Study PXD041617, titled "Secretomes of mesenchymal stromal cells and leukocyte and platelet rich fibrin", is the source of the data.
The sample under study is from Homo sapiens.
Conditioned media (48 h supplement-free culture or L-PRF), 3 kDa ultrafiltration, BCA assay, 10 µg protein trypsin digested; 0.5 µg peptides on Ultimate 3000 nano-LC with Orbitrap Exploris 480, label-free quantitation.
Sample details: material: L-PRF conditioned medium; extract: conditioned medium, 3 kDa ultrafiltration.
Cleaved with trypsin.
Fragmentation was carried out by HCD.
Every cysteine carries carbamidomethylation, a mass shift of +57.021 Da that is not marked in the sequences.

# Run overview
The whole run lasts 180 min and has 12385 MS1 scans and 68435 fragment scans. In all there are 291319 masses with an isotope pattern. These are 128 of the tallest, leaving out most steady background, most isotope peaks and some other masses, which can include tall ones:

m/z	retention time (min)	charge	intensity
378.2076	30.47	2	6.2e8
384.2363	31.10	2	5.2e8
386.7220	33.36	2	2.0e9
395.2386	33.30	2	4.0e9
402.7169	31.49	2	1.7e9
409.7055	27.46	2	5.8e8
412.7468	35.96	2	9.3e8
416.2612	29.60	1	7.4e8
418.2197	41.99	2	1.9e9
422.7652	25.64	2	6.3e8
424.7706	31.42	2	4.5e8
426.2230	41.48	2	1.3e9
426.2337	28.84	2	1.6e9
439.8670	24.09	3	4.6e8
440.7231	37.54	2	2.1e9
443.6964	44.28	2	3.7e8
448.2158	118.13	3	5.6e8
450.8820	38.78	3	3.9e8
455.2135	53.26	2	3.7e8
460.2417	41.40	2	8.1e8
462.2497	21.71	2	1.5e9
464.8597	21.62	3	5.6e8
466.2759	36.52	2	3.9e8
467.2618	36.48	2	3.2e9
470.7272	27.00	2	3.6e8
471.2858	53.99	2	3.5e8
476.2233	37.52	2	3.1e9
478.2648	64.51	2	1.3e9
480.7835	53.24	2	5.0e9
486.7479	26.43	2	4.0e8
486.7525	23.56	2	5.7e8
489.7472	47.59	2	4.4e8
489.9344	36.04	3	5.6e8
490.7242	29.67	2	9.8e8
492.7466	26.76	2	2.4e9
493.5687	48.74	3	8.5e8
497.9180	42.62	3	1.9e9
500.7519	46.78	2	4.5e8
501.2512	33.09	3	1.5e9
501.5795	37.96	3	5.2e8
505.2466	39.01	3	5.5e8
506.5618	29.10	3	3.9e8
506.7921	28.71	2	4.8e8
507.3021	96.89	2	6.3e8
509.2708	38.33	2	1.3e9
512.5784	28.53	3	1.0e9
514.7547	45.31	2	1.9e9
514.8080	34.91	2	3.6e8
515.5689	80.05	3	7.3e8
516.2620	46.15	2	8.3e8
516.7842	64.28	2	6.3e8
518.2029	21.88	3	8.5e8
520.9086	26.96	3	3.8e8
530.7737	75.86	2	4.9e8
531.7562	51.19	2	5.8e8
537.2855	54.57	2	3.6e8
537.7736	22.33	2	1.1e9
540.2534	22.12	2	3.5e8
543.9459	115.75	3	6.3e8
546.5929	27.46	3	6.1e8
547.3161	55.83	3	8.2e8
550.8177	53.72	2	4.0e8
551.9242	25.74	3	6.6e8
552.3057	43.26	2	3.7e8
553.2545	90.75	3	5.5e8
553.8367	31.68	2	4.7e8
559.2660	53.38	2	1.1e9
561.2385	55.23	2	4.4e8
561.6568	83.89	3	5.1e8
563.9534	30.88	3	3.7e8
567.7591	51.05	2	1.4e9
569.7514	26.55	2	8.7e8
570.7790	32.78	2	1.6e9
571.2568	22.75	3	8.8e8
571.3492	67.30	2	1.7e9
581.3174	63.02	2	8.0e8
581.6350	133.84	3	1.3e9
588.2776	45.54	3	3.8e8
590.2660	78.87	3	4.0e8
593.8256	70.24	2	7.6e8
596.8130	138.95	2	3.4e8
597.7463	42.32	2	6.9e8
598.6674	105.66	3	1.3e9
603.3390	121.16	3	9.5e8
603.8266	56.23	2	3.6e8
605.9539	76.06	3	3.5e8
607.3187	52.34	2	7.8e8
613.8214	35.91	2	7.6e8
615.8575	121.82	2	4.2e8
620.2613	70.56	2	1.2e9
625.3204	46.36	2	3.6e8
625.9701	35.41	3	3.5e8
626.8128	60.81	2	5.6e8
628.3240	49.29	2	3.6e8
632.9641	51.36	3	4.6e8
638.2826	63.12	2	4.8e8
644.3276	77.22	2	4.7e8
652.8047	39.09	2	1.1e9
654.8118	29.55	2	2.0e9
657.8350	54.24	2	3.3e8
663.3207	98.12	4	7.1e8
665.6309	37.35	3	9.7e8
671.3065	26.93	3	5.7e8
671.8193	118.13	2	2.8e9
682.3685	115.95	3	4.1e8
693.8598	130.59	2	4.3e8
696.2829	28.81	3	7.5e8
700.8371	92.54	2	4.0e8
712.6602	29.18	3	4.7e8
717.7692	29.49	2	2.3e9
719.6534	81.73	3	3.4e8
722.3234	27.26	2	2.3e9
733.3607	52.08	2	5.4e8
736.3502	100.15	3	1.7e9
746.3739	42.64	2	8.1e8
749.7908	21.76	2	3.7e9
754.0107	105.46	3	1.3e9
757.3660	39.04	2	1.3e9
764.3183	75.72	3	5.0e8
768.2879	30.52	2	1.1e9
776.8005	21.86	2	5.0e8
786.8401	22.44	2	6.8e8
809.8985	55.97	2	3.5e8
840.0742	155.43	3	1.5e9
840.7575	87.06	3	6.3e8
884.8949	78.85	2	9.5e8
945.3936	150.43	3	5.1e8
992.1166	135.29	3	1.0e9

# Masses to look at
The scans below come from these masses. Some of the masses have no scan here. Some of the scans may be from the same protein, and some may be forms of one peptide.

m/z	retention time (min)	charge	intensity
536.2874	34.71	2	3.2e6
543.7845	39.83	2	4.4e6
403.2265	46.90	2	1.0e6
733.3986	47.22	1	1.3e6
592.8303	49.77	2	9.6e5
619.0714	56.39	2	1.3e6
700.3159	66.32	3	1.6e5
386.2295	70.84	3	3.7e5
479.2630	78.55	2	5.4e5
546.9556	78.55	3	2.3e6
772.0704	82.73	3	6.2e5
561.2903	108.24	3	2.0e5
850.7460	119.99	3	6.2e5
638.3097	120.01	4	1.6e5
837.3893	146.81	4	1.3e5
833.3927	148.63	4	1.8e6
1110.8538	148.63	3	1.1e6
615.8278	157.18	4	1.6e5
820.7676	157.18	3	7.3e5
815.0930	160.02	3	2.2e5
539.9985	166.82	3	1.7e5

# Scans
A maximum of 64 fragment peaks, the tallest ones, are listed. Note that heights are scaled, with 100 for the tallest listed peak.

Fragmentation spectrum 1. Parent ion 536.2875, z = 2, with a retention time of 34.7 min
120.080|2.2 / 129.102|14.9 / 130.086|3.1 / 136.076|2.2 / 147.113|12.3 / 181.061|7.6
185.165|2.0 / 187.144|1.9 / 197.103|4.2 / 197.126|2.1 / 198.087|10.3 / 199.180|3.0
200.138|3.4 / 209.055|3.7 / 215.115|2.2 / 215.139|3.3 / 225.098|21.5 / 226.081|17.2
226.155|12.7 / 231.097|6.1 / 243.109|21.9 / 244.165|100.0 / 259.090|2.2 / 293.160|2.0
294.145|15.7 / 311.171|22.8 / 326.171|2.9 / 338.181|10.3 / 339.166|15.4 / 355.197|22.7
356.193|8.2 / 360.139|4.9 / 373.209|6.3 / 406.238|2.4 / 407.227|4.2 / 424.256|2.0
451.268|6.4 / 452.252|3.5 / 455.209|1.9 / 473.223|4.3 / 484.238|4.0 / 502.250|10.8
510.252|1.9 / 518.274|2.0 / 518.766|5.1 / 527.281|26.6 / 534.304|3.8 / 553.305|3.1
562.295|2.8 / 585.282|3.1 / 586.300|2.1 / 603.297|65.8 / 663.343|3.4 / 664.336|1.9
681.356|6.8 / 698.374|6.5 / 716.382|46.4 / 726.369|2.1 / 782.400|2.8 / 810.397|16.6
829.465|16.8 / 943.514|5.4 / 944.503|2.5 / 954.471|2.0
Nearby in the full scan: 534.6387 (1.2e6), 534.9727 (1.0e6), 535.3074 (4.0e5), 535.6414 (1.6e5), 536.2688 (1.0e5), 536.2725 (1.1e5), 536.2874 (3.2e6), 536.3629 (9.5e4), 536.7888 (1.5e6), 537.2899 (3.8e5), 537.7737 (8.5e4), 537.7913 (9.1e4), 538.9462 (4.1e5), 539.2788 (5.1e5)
Ion assignments:
129.102	y1-H2O+
130.086	y1-NH3+
147.113	y1+
187.144	int(LT-CO)
197.126	int(LT-H2O)
215.115	a2+
215.139	int(LT)
225.098	b2-H2O+
226.081	b2-NH3+
226.155	y2-H2O+
231.097	int(TE)
243.109	b2+
244.165	y2+
259.090	int(EE)
338.181	b3-H2O+
339.166	b3-NH3+
355.197	y3-H2O+
356.193	b3+
360.139	int(TEE)
373.209	y3+
451.268	b4-H2O+
452.252	b4-NH3+
473.223	int(LTEE)
484.238	y4-H2O+
502.250	y4+
527.281	precursor-H2O++
585.282	y5-H2O+
603.297	y5+
681.356	b6-H2O+
698.374	y6-H2O+
716.382	y6+
810.397	b7-H2O+
829.465	y7+
943.514	y8+
Potential peptides:
- QNILTEEPK | 99%
Source protein: Serum paraoxonase/arylesterase 1 (PON1, P27169)

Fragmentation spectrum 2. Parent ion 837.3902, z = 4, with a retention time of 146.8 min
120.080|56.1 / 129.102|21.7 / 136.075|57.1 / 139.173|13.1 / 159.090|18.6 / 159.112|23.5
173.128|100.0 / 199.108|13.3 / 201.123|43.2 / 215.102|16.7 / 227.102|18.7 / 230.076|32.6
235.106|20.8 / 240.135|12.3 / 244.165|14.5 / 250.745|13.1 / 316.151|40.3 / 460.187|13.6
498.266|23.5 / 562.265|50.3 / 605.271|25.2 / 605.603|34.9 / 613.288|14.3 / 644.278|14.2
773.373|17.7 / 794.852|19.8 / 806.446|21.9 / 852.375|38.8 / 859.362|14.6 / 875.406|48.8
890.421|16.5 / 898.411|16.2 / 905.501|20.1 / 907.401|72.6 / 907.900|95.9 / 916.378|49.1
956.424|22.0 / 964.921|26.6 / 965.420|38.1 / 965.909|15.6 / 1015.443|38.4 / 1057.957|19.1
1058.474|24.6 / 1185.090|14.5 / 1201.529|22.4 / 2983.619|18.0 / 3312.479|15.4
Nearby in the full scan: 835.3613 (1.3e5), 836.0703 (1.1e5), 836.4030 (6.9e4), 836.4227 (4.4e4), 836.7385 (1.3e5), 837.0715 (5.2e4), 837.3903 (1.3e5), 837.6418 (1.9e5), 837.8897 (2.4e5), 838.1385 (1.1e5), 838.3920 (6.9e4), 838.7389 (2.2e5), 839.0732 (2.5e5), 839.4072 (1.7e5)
Ion assignments:
120.080	Imm-F
129.102	y1-H2O+
159.090	Imm-W
173.128	a2+
199.108	int(PE-CO)
201.123	b2+
215.102	int(VD)
227.102	int(PE)
230.076	int(DN)
316.151	b3+
498.266	y5-CH4SO+
562.265	y5+
605.271	y16+++
605.603	y16+++ M+1
773.373	b7-H2O+
852.375	y8-CH4SO+
859.362	y7+
875.406	y16-CH4SO++
890.421	y24+++
898.411	y16-H2O++
907.401	y16++
907.900	y16++ M+1
916.378	y8+
964.921	y17++
965.420	y17++ M+1
1015.443	y9+
1057.957	y19++
1201.529	y10+
Potential peptides:
- SLDFNTLVDNISVDPETGDLWVGCHPNGM(+15.99)K | 90%
Source protein: Serum paraoxonase/arylesterase 1 (PON1, P27169)

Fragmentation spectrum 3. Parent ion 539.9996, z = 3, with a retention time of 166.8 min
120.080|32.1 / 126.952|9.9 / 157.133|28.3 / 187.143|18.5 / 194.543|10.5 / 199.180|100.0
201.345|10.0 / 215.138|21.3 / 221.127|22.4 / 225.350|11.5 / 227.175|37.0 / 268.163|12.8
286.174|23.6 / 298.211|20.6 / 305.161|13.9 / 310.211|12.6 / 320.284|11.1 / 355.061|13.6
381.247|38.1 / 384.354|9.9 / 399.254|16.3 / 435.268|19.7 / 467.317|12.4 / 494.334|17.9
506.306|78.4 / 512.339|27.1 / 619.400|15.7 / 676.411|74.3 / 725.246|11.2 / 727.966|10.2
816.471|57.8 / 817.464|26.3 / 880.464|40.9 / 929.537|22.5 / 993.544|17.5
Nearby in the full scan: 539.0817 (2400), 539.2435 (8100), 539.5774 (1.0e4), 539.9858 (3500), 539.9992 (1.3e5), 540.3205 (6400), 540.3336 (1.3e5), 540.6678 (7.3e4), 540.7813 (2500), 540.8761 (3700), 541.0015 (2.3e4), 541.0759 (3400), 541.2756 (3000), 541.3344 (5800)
Ion assignments:
120.080	Imm-F
187.143	int(LT-CO)
199.180	a2+
215.138	int(LT)
227.175	b2+
268.163	int(ALT-H2O)
286.174	int(ALT)
298.211	b3+
305.161	y2-NH3+
435.268	y3+
494.334	b5-H2O+
506.306	y4+
512.339	b5+
676.411	y6+
816.471	y8-CH4SO+
880.464	y8+
993.544	y9+
Potential peptides:
- LIALTLLGM(+15.99)GLALFR | 98%
Source protein: Serum paraoxonase/arylesterase 1 (PON1, P27169)

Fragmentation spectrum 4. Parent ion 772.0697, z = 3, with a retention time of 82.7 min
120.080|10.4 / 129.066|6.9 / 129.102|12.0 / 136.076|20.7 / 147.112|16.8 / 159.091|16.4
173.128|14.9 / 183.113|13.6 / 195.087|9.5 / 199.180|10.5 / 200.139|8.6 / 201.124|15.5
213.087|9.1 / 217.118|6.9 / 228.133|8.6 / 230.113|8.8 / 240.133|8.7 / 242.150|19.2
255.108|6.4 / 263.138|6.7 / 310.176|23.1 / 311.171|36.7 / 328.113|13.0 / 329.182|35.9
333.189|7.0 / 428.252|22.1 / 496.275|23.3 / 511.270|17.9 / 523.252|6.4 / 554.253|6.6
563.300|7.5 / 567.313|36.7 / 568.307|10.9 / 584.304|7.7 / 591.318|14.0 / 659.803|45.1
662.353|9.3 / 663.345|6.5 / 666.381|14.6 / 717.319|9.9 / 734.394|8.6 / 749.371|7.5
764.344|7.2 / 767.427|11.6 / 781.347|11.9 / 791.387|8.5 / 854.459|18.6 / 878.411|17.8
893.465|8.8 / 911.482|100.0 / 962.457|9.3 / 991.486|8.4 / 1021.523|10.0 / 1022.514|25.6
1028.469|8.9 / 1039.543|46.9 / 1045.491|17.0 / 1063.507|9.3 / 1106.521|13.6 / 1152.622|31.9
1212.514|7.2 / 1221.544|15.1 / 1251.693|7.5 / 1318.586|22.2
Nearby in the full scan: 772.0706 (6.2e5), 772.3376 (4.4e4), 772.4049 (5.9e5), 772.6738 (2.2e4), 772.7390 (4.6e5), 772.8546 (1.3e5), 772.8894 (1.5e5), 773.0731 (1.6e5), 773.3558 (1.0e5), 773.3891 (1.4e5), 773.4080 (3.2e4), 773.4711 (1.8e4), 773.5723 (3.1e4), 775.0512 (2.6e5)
Ion assignments:
129.102	y1-H2O+
136.076	Imm-Y
147.112	y1+
173.128	a2+
183.113	b2-H2O+
200.139	int(QV-CO)
201.124	b2+
228.133	int(QV)
230.113	int(TQ)
240.133	y4-NH3++
242.150	int(LQ)
263.138	int(VY)
310.176	y2+
311.171	b3-H2O+
329.182	b3+
428.252	b4+
496.275	y4+
511.270	y10-H2O++
567.313	y5+
568.307	y11-NH3++
591.318	b5+
662.353	b6+
666.381	y6+
767.427	y7+
791.387	b7+
854.459	y8+
893.465	y9-H2O+
911.482	y9+
962.457	b9+
1021.523	y10-H2O+
1022.514	y10-NH3+
1039.543	y10+
1045.491	b10-H2O+
1063.507	b10+
1152.622	y11+
1251.693	y12+
Potential peptides:
- VTQVYAENGTVLQGSTVASVYK | 99%
Source protein: Serum paraoxonase/arylesterase 1 (PON1, P27169)

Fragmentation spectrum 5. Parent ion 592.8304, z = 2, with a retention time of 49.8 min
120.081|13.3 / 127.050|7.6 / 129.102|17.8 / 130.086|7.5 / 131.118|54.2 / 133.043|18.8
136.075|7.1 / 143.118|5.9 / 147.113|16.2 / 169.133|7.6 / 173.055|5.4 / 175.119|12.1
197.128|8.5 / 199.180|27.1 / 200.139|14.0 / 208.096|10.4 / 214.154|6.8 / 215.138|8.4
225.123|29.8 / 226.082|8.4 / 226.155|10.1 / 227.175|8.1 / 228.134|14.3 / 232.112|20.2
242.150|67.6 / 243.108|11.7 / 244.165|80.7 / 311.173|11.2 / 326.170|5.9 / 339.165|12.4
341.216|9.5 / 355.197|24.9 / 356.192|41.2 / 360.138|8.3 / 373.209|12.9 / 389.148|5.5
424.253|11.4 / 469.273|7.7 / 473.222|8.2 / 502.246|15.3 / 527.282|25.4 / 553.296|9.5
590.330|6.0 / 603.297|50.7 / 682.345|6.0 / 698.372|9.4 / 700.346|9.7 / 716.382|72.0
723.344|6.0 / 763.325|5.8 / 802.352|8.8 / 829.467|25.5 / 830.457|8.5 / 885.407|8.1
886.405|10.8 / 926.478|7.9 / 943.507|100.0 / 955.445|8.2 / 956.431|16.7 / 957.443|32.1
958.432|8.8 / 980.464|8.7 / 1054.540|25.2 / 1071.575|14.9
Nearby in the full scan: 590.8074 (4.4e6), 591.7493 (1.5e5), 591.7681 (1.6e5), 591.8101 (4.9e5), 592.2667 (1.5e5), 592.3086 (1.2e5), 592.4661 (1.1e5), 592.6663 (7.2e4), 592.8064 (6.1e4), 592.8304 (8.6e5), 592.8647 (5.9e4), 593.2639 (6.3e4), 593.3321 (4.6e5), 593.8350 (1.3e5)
Against scan 1, the neutral mass is about 113.09 Da heavier. Recurring here: scan 1's y1+, y2+, y3+, y4+, y5+, y6+, y7+ and y8+. Shifted by that mass: scan 1's b2+ to 356.192 (b3+ here), b3+ to 469.273 (b4+ here).
Ion assignments:
129.102	y1-H2O+
130.086	y1-NH3+
147.113	y1+
197.128	int(LT-H2O)
199.180	int(IL-CO)
200.139	int(NI-CO)
214.154	a2+
215.138	int(LT)
225.123	b2-NH3+
226.155	y2-H2O+
227.175	int(IL)
228.134	int(NI)
242.150	b2+
243.108	int(QN)
244.165	y2+
339.165	b3-NH3+
341.216	int(NIL)
355.197	y3-H2O+
356.192	b3+
360.138	int(TEE)
373.209	y3+
469.273	b4+
473.222	int(LTEE)
502.246	y4+
527.282	y9-H2O++
603.297	y5+
698.372	y6-H2O+
716.382	y6+
829.467	y7+
926.478	y8-NH3+
943.507	y8+
1054.540	y9-NH3+
1071.575	y9+
Potential peptides:
- IQNILTEEPK | 99%
Source protein: Serum paraoxonase/arylesterase 1 (PON1, P27169)

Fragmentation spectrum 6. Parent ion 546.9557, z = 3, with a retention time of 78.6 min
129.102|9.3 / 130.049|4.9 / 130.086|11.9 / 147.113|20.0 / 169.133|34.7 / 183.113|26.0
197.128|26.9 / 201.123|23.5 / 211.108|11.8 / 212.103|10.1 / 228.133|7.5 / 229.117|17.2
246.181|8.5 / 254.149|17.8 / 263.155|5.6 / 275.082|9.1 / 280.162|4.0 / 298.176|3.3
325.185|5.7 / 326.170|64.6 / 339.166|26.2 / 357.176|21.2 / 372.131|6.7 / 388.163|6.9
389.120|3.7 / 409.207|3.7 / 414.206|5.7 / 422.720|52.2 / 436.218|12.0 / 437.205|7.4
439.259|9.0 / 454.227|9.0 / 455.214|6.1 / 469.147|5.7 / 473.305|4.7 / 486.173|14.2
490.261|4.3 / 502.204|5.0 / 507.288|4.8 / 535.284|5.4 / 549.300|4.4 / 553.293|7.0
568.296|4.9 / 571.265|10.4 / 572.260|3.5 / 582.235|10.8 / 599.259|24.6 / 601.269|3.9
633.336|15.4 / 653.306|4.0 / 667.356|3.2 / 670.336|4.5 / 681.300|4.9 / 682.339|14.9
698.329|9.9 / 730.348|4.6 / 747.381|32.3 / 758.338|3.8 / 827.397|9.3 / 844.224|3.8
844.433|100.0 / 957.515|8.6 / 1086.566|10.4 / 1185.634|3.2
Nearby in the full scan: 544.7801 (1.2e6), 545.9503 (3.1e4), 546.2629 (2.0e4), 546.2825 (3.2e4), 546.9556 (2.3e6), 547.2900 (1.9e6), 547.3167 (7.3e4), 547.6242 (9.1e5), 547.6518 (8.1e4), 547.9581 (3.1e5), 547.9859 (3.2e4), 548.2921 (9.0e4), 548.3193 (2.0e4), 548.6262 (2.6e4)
Ion assignments:
129.102	y1-H2O+
130.086	y1-NH3+
147.113	y1+
169.133	int(PV-CO)
197.128	int(PV)
201.123	a2+
211.108	b2-H2O+
212.103	int(PN)
228.133	int(VQ)
229.117	b2+
246.181	y2+
275.082	int(NC)
325.185	int(VQP)
326.170	int(PVE)
339.166	b3-H2O+
357.176	b3+
372.131	int(PNC)
388.163	int(CNL)
389.120	int(NCN)
414.206	y7-NH3++
422.720	y7++
436.218	b4-H2O+
437.205	b4-NH3+
454.227	b4+
473.305	y4+
486.173	int(PNCN)
502.204	int(NCNL)
535.284	b5-H2O+
553.293	b5+
599.259	int(PNCNL)
633.336	y5+
682.339	b6+
698.329	int(PNCNLV)
730.348	y6-NH3+
747.381	y6+
827.397	y7-NH3+
844.433	y7+
957.515	y8+
1086.566	y9+
1185.634	y10+
Potential peptides:
- EVQPVELPNCNLVK | 99%
Source protein: Serum paraoxonase/arylesterase 1 (PON1, P27169)

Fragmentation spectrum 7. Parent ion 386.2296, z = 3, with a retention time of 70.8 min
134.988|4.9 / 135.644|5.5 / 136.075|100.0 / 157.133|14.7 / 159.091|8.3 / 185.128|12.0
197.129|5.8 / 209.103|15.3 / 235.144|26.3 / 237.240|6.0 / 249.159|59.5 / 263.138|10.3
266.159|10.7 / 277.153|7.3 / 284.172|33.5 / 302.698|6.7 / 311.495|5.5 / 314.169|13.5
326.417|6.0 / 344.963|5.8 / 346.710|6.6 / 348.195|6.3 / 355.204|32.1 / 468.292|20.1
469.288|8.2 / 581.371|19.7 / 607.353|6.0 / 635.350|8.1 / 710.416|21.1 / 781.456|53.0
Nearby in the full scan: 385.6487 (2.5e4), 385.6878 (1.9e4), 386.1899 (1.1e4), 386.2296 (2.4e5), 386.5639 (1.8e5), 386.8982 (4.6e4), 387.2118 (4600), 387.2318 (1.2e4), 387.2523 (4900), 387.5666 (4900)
Ion assignments:
136.075	Imm-Y
157.133	int(IA-CO)
185.128	int(IA)
209.103	int(AH)
235.144	a2+
249.159	int(YI-CO)
263.138	b2+
266.159	y2-H2O+
277.153	int(YI)
284.172	y2+
314.169	int(IAE)
346.710	y6-H2O++
355.204	y3+
468.292	y4+
581.371	y5+
710.416	y6+
781.456	y7+
Potential peptides:
- VYIAELLAHK | 99%
Source protein: Serum paraoxonase/arylesterase 1 (PON1, P27169)

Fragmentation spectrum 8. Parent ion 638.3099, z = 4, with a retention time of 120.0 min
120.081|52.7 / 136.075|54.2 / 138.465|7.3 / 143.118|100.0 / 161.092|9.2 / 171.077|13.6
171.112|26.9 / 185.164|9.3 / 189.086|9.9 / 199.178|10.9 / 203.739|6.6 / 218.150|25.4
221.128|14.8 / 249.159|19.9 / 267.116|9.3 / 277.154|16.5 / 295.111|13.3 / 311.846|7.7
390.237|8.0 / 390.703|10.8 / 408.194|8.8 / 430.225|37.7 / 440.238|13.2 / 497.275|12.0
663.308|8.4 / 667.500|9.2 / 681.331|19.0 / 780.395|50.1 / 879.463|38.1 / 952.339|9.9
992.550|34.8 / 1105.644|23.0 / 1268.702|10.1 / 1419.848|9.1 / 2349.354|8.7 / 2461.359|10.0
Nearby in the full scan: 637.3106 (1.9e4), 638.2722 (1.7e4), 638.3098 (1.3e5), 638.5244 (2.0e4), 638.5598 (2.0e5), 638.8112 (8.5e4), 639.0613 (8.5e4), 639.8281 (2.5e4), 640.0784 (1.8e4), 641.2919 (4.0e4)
Ion assignments:
120.081	Imm-F
136.075	Imm-Y
143.118	a2+
161.092	int(ST-CO)
171.077	int(ST-H2O)
171.112	b2+
189.086	int(ST)
218.150	y2+
249.159	int(YL-CO)
267.116	int(MY-CO)
277.154	int(YL)
295.111	int(MY)
390.237	int(YLL)
390.703	y7++
408.194	int(MYL)
430.225	y4+
440.238	y8++
681.331	y6+
780.395	y7+
879.463	y8+
992.550	y9+
1105.644	y10+
1268.702	y11+
Potential peptides:
- GISTFTDEDNAMYLLVVNHPDAK | 90%
Source protein: Serum paraoxonase/arylesterase 1 (PON1, P27169)

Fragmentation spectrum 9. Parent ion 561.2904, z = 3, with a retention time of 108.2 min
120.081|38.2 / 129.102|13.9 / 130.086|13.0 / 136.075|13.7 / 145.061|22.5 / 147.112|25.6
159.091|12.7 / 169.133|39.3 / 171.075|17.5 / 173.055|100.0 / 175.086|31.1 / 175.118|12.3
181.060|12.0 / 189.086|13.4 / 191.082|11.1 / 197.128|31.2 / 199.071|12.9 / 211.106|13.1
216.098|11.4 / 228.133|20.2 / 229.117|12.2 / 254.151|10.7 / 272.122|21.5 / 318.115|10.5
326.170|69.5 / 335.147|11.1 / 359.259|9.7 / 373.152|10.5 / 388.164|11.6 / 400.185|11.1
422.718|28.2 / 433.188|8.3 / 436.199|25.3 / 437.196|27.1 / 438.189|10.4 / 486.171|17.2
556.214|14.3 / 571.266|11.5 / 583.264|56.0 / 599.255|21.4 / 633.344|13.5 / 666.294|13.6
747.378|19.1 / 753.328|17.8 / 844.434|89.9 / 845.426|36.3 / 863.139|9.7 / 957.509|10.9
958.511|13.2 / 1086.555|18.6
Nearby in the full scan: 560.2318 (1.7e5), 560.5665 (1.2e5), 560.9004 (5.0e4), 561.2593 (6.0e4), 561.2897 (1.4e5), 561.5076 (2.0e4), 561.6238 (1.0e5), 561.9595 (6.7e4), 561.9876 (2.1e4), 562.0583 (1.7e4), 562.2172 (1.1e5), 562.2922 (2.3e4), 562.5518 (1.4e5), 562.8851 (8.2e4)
Compared with scan 6, this peptide measures about 43.00 Da heavier. Shared peaks include that scan's y1+, y5+, y6+, y7+, y7++, y8+ and y9+. Shifted by that mass: scan 6's b2+ to 272.122, b3+ to 400.185.
Ion assignments:
129.102	y1-H2O+
130.086	y1-NH3+
145.061	a1+
147.112	y1+
173.055	b1+
272.122	b2+
326.170	int(PVE)
359.259	y3+
388.164	int(CNL)
400.185	b3+
422.718	y7++
486.171	int(PNCN)
599.255	int(PNCNL)
633.344	y5+
747.378	y6+
844.434	y7+
957.509	y8+
958.511	y8+ M+1
1086.555	y9+
Potential peptides:
- (+43.01)-EVQPVELPNCNLVK | 85%
Source protein: Serum paraoxonase/arylesterase 1 (PON1, P27169)

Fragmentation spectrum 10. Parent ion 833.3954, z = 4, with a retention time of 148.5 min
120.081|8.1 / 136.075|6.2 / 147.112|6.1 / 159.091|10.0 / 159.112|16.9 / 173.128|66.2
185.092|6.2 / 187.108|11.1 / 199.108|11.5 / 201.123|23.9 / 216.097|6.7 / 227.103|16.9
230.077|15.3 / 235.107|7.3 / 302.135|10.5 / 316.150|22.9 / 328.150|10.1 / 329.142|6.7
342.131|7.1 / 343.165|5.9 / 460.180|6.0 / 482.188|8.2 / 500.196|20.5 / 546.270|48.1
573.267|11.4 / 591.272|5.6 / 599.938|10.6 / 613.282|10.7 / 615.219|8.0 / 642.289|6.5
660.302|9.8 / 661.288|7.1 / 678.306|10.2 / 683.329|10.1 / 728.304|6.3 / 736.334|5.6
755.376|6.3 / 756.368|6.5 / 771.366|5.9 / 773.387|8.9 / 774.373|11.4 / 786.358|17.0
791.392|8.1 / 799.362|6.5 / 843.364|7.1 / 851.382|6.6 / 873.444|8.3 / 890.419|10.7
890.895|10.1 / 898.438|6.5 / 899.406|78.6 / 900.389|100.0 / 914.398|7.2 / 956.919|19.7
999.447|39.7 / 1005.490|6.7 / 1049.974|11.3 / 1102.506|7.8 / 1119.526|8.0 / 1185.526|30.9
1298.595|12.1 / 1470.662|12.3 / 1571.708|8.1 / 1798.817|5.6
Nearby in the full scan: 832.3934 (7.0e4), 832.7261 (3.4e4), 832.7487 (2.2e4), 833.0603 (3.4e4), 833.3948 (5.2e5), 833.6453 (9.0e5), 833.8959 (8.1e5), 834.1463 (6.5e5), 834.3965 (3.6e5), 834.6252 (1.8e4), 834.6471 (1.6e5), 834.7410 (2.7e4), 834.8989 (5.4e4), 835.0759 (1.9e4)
Against scan 2, this peptide measures about 15.98 Da lighter. Shared peaks include that scan's b2+ and b3+. Shifted by that mass, divided by the ion's charge: that scan's y7+ to 843.364, y9+ to 999.447, y10+ to 1185.526, y16++ to 899.406, y16+++ to 599.938.
Ion assignments:
120.081	Imm-F
147.112	y1+
159.091	Imm-W
159.112	int(SV-CO)
173.128	a2+
187.108	int(SV)
199.108	int(PE-CO)
201.123	b2+
216.097	int(NT)
227.103	int(PE)
230.077	int(DN)
302.135	int(SVD)
316.150	b3+
328.150	int(PET)
342.131	int(DPE)
500.196	int(PETGD)
546.270	y5+
599.938	y16+++
613.282	int(PETGDL)
660.302	b6-H2O+
661.288	b6-NH3+
678.306	b6+
683.329	y6+
773.387	b7-H2O+
774.373	b7-NH3+
786.358	y14++
791.392	b7+
843.364	y7+
890.895	y16-NH3++
899.406	y16++
956.919	y17++
999.447	y9+
1005.490	b9+
1049.974	y19++
1102.506	b10-NH3+
1119.526	b10+
1185.526	y10+
1470.662	y13+
1571.708	y14+
Potential peptides:
- SLDFNTLVDNISVDPETGDLWVGCHPNGMK | 90%
Source protein: Serum paraoxonase/arylesterase 1 (PON1, P27169)

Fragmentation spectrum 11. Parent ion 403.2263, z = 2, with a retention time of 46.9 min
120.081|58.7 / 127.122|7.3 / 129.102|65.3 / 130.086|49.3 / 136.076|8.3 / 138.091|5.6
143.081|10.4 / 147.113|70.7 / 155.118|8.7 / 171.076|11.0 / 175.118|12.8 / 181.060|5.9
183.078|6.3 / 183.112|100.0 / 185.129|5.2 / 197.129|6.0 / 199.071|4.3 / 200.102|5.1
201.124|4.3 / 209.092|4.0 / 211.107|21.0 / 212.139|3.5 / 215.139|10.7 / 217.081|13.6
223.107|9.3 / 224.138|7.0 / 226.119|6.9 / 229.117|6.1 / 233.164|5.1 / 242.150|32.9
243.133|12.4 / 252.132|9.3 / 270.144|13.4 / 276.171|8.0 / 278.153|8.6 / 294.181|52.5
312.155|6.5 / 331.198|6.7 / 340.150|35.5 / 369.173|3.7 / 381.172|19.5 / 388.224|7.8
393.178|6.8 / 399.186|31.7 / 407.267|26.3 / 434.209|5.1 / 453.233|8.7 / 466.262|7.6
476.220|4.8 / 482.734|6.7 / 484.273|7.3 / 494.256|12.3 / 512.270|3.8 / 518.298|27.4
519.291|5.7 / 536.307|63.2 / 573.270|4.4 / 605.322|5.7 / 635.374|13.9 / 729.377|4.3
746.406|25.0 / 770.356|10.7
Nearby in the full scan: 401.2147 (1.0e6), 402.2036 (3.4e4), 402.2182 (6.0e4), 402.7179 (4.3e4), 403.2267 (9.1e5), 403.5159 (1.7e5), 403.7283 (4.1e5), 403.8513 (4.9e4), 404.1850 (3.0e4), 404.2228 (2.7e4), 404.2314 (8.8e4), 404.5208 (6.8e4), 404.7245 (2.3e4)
Ion assignments:
120.081	Imm-F
129.102	y1-H2O+
130.086	y1-NH3+
143.081	a2+
147.113	y1+
155.118	int(T(-18.01)V-CO)
171.076	b2+
183.112	int(T(-18.01)V)
201.124	int(VE-CO)
211.107	int(VE-H2O)
215.139	int(EL-CO)
229.117	int(VE)
242.150	a3+
243.133	int(EL)
252.132	b3-H2O+
270.144	b3+
276.171	y2-H2O+
294.181	y2+
312.155	int(T(-18.01)VE)
381.172	b4-H2O+
399.186	b4+
407.267	y3+
484.273	a5+
494.256	b5-H2O+
512.270	b5+
518.298	y4-H2O+
536.307	y4+
635.374	y5+
Potential peptides:
- ST(-18.01)VELFK | 55%
- S(-18.01)TVELFK | 35%
Too few site-determining ions to place the modification firmly.
Source protein: Serum paraoxonase/arylesterase 1 (PON1, P27169) (or a close relative)

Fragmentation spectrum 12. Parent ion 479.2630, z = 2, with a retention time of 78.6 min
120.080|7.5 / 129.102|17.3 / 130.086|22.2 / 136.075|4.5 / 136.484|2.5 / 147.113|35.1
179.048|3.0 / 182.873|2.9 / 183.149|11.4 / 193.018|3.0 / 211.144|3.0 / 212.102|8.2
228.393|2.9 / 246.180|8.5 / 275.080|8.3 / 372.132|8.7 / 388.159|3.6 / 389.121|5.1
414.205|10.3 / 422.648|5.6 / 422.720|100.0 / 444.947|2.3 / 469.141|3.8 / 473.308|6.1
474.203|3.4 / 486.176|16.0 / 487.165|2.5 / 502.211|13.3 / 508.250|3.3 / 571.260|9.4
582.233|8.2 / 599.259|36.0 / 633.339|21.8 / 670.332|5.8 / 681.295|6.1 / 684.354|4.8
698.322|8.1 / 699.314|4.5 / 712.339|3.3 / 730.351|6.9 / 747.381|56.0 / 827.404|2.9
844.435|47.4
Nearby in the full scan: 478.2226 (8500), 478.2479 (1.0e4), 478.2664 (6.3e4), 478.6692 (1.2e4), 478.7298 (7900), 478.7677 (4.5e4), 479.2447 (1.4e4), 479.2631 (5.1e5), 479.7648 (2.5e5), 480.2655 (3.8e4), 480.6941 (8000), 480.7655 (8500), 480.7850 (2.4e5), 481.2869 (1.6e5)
Against scan 6, this peptide measures about 681.33 Da lighter. The two peak together, so the shorter may have broken off the longer in the ion source. Recurring here: scan 6's y1+, y2+, y4+, y5+, y6+, y7+ and y7++.
Ion assignments:
129.102	y1-H2O+
130.086	y1-NH3+
147.113	y1+
183.149	a2+
211.144	b2+
212.102	int(PN)
246.180	y2+
275.080	int(NC)
372.132	int(PNC)
389.121	int(NCN)
414.205	y7-NH3++
422.720	y7++
473.308	y4+
486.176	int(PNCN)
502.211	int(NCNL)
582.233	b5-NH3+
599.259	b5+
633.339	y5+
684.354	a6+
712.339	b6+
730.351	y6-NH3+
747.381	y6+
827.404	y7-NH3+
844.435	y7+
Potential peptides:
- LPNCNLVK | 99%
Source protein: Serum paraoxonase/arylesterase 1 (PON1, P27169)

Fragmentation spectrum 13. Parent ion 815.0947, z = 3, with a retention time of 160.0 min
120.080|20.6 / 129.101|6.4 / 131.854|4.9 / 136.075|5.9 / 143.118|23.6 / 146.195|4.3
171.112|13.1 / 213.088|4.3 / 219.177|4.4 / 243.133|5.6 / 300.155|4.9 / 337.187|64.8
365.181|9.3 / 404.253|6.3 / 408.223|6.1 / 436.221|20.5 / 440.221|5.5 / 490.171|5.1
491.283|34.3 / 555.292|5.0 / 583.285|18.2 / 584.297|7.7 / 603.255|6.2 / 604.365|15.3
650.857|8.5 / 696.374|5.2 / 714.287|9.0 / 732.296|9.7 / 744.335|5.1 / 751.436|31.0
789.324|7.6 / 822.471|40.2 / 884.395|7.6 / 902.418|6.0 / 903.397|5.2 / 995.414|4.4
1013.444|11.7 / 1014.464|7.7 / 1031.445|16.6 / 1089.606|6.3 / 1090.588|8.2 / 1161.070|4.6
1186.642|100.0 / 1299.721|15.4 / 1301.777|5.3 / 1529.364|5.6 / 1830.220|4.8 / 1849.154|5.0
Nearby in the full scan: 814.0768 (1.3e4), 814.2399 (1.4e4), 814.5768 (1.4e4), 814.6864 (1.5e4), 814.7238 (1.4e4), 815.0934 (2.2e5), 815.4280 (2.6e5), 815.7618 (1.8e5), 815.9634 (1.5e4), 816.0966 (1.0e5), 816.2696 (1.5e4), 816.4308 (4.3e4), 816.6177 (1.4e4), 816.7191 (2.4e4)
Ion assignments:
120.080	Imm-F
129.101	y1-H2O+
143.118	a2+
171.112	b2+
243.133	int(IE)
300.155	b3+
365.181	int(LPN(-17.03)G)
404.253	y4+
436.221	int(PN(-17.03)GLA)
440.221	b5-H2O+
491.283	y5+
583.285	int(PN(-17.03)GLAF)
604.365	y6+
751.436	y7+
789.324	b8+
822.471	y8+
884.395	b9-H2O+
902.418	b9+
1013.444	b10-H2O+
1031.445	b10+
1089.606	y11+
1186.642	y12+
1299.721	y13+
Potential peptides:
- GIETGSEDLEILPN(-17.03)GLAFISSGLK | 70%
Source protein: Serum paraoxonase/arylesterase 1 (PON1, P27169), if the peptide is right

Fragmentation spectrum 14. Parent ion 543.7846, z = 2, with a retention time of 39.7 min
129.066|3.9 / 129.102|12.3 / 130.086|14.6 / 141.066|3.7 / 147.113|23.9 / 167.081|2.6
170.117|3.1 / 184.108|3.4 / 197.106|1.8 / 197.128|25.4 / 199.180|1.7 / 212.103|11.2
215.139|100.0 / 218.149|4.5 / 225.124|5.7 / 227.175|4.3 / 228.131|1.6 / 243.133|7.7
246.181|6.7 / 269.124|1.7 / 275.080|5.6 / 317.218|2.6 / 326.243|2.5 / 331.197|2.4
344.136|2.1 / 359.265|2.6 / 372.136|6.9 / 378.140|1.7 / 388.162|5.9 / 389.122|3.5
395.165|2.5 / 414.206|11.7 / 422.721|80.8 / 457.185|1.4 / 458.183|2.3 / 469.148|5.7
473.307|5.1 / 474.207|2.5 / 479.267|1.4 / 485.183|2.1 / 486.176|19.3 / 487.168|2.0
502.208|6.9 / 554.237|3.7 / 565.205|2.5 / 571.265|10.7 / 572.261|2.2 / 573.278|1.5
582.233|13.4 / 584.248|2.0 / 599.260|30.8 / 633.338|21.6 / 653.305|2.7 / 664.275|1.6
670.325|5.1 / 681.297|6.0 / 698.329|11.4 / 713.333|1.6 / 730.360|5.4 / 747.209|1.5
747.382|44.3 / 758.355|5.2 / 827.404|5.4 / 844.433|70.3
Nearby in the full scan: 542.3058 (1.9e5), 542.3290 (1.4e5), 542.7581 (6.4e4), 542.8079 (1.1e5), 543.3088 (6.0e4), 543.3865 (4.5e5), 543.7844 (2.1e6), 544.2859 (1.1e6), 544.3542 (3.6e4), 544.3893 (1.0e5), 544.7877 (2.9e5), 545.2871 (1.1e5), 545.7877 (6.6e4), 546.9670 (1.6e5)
Relative to scan 12, this peptide measures about 129.04 Da heavier. The peaks in common include that scan's y1+, y2+, y4+, y5+, y6+, y7+ and y7++.
Ion assignments:
129.102	y1-H2O+
130.086	y1-NH3+
147.113	y1+
184.108	int(PN-CO)
212.103	int(PN)
215.139	a2+
225.124	b2-H2O+
243.133	b2+
246.181	y2+
275.080	int(NC)
359.265	y3+
372.136	int(PNC)
388.162	int(CNL)
389.122	int(NCN)
414.206	y7-NH3++
422.721	y7++
473.307	y4+
479.267	y8++
486.176	int(PNCN)
502.208	int(NCNL)
599.260	int(PNCNL)
633.338	y5+
698.329	int(PNCNLV)
730.360	y6-NH3+
747.382	y6+
827.404	y7-NH3+
844.433	y7+
Potential peptides:
- ELPNCNLVK | 99%
Source protein: Serum paraoxonase/arylesterase 1 (PON1, P27169)

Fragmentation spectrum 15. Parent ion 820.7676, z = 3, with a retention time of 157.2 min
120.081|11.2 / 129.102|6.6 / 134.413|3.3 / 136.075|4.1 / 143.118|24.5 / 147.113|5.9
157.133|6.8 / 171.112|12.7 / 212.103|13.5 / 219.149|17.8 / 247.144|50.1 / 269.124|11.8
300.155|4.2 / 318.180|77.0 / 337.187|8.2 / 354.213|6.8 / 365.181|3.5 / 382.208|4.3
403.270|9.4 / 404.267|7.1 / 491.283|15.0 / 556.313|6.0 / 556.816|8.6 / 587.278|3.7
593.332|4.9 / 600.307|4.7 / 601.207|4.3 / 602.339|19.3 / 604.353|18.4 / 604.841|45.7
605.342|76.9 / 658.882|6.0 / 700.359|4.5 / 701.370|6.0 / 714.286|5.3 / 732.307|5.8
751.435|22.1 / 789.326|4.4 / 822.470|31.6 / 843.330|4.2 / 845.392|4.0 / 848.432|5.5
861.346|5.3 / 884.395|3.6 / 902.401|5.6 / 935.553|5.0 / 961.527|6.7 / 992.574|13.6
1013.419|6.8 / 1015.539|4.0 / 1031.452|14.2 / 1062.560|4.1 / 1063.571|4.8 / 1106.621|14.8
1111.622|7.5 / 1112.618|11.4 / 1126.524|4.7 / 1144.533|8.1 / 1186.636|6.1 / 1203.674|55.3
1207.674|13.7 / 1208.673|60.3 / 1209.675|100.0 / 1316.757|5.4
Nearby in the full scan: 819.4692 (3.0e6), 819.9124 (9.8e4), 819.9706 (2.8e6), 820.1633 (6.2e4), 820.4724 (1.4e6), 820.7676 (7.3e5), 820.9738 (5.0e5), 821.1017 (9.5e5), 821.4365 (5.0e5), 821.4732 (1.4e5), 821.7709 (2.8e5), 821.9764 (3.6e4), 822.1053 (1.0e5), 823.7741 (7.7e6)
Ion assignments:
120.081	Imm-F
129.102	y1-H2O+
143.118	a2+
147.113	y1+
171.112	b2+
269.124	int(PNG)
300.155	b3+
382.208	int(LPNG)
491.283	y5+
593.332	y12-H2O++
602.339	y12++
658.882	y13++
751.435	y7+
789.326	b8+
822.470	y8+
884.395	b9-H2O+
902.401	b9+
935.553	y9+
992.574	y10+
1031.452	b10+
1106.621	y11+
1126.524	b11-H2O+
1144.533	b11+
1186.636	y12-NH3+
1203.674	y12+
1316.757	y13+
Potential peptides:
- GIETGSEDLEILPNGLAFISSGLK | 99%
Source protein: Serum paraoxonase/arylesterase 1 (PON1, P27169)

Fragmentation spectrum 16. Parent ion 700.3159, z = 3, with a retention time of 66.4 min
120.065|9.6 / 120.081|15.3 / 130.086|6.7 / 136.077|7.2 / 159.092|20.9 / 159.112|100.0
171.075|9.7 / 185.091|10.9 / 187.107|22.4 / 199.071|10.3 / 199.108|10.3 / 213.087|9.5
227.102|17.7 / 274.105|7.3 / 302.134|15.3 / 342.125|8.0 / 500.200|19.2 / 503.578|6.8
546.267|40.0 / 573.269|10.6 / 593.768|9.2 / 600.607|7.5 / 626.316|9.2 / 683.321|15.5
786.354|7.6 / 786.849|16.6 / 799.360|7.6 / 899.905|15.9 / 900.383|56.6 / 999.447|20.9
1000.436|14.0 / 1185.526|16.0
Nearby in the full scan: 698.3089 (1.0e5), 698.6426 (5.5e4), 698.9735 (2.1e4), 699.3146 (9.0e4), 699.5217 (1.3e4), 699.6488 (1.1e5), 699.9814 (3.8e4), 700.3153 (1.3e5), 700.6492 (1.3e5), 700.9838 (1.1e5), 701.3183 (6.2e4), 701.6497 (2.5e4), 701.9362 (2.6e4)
Compared with scan 10, the neutral mass is about 1231.63 Da lighter. The peaks in common include that scan's y5+, y6+, y9+, y10+ and y14++.
Ion assignments:
130.086	y1-NH3+
159.092	Imm-W
159.112	a2+
185.091	int(DP-CO)
187.107	b2+
199.108	int(PE-CO)
213.087	int(DP)
227.102	int(PE)
302.134	b3+
500.200	int(PETGD)
546.267	y5+
683.321	y6+
786.354	y14++
900.383	y8+
999.447	y9+
1185.526	y10+
Potential peptides:
- SVDPETGDLWVGCHPNGMK | 90%
Source protein: Serum paraoxonase/arylesterase 1 (PON1, P27169)

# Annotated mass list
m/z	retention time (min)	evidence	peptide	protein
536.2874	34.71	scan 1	QNILTEEPK	PON1
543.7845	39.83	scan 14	ELPNCNLVK	PON1
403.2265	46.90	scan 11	ST(-18.01)VELFK (site uncertain)	PON1 (or a close relative)
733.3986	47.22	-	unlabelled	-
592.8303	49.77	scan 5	IQNILTEEPK	PON1
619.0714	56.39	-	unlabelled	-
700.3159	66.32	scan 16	SVDPETGDLWVGCHPNGMK	PON1
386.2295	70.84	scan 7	VYIAELLAHK	PON1
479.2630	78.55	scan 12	LPNCNLVK	PON1
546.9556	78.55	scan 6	EVQPVELPNCNLVK	PON1
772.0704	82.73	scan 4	VTQVYAENGTVLQGSTVASVYK	PON1
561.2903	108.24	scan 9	(+43.01)-EVQPVELPNCNLVK	PON1
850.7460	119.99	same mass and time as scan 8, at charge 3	GISTFTDEDNAMYLLVVNHPDAK	PON1
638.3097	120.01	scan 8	GISTFTDEDNAMYLLVVNHPDAK	PON1
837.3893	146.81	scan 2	SLDFNTLVDNISVDPETGDLWVGCHPNGM(+15.99)K	PON1
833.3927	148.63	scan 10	SLDFNTLVDNISVDPETGDLWVGCHPNGMK	PON1
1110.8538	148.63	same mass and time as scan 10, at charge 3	SLDFNTLVDNISVDPETGDLWVGCHPNGMK	PON1
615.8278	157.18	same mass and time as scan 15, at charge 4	GIETGSEDLEILPNGLAFISSGLK	PON1
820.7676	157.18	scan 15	GIETGSEDLEILPNGLAFISSGLK	PON1
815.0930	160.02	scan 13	GIETGSEDLEILPN(-17.03)GLAFISSGLK (uncertain)	PON1, if the peptide is right
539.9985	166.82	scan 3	LIALTLLGM(+15.99)GLALFR	PON1

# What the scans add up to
- Scans 1, 2, 3, 4, 5, 6, 7, 8, 9, 10, 11, 12, 14, 15 and 16: 13 peptides of Serum paraoxonase/arylesterase 1 (PON1, P27169). These scans cover residues 4-18, 33-70, 116-145, 235-244, 261-290 and 307-338 of its 355 residues. 1 of the peptides could also come from a close relative. Scan 13 may belong here too.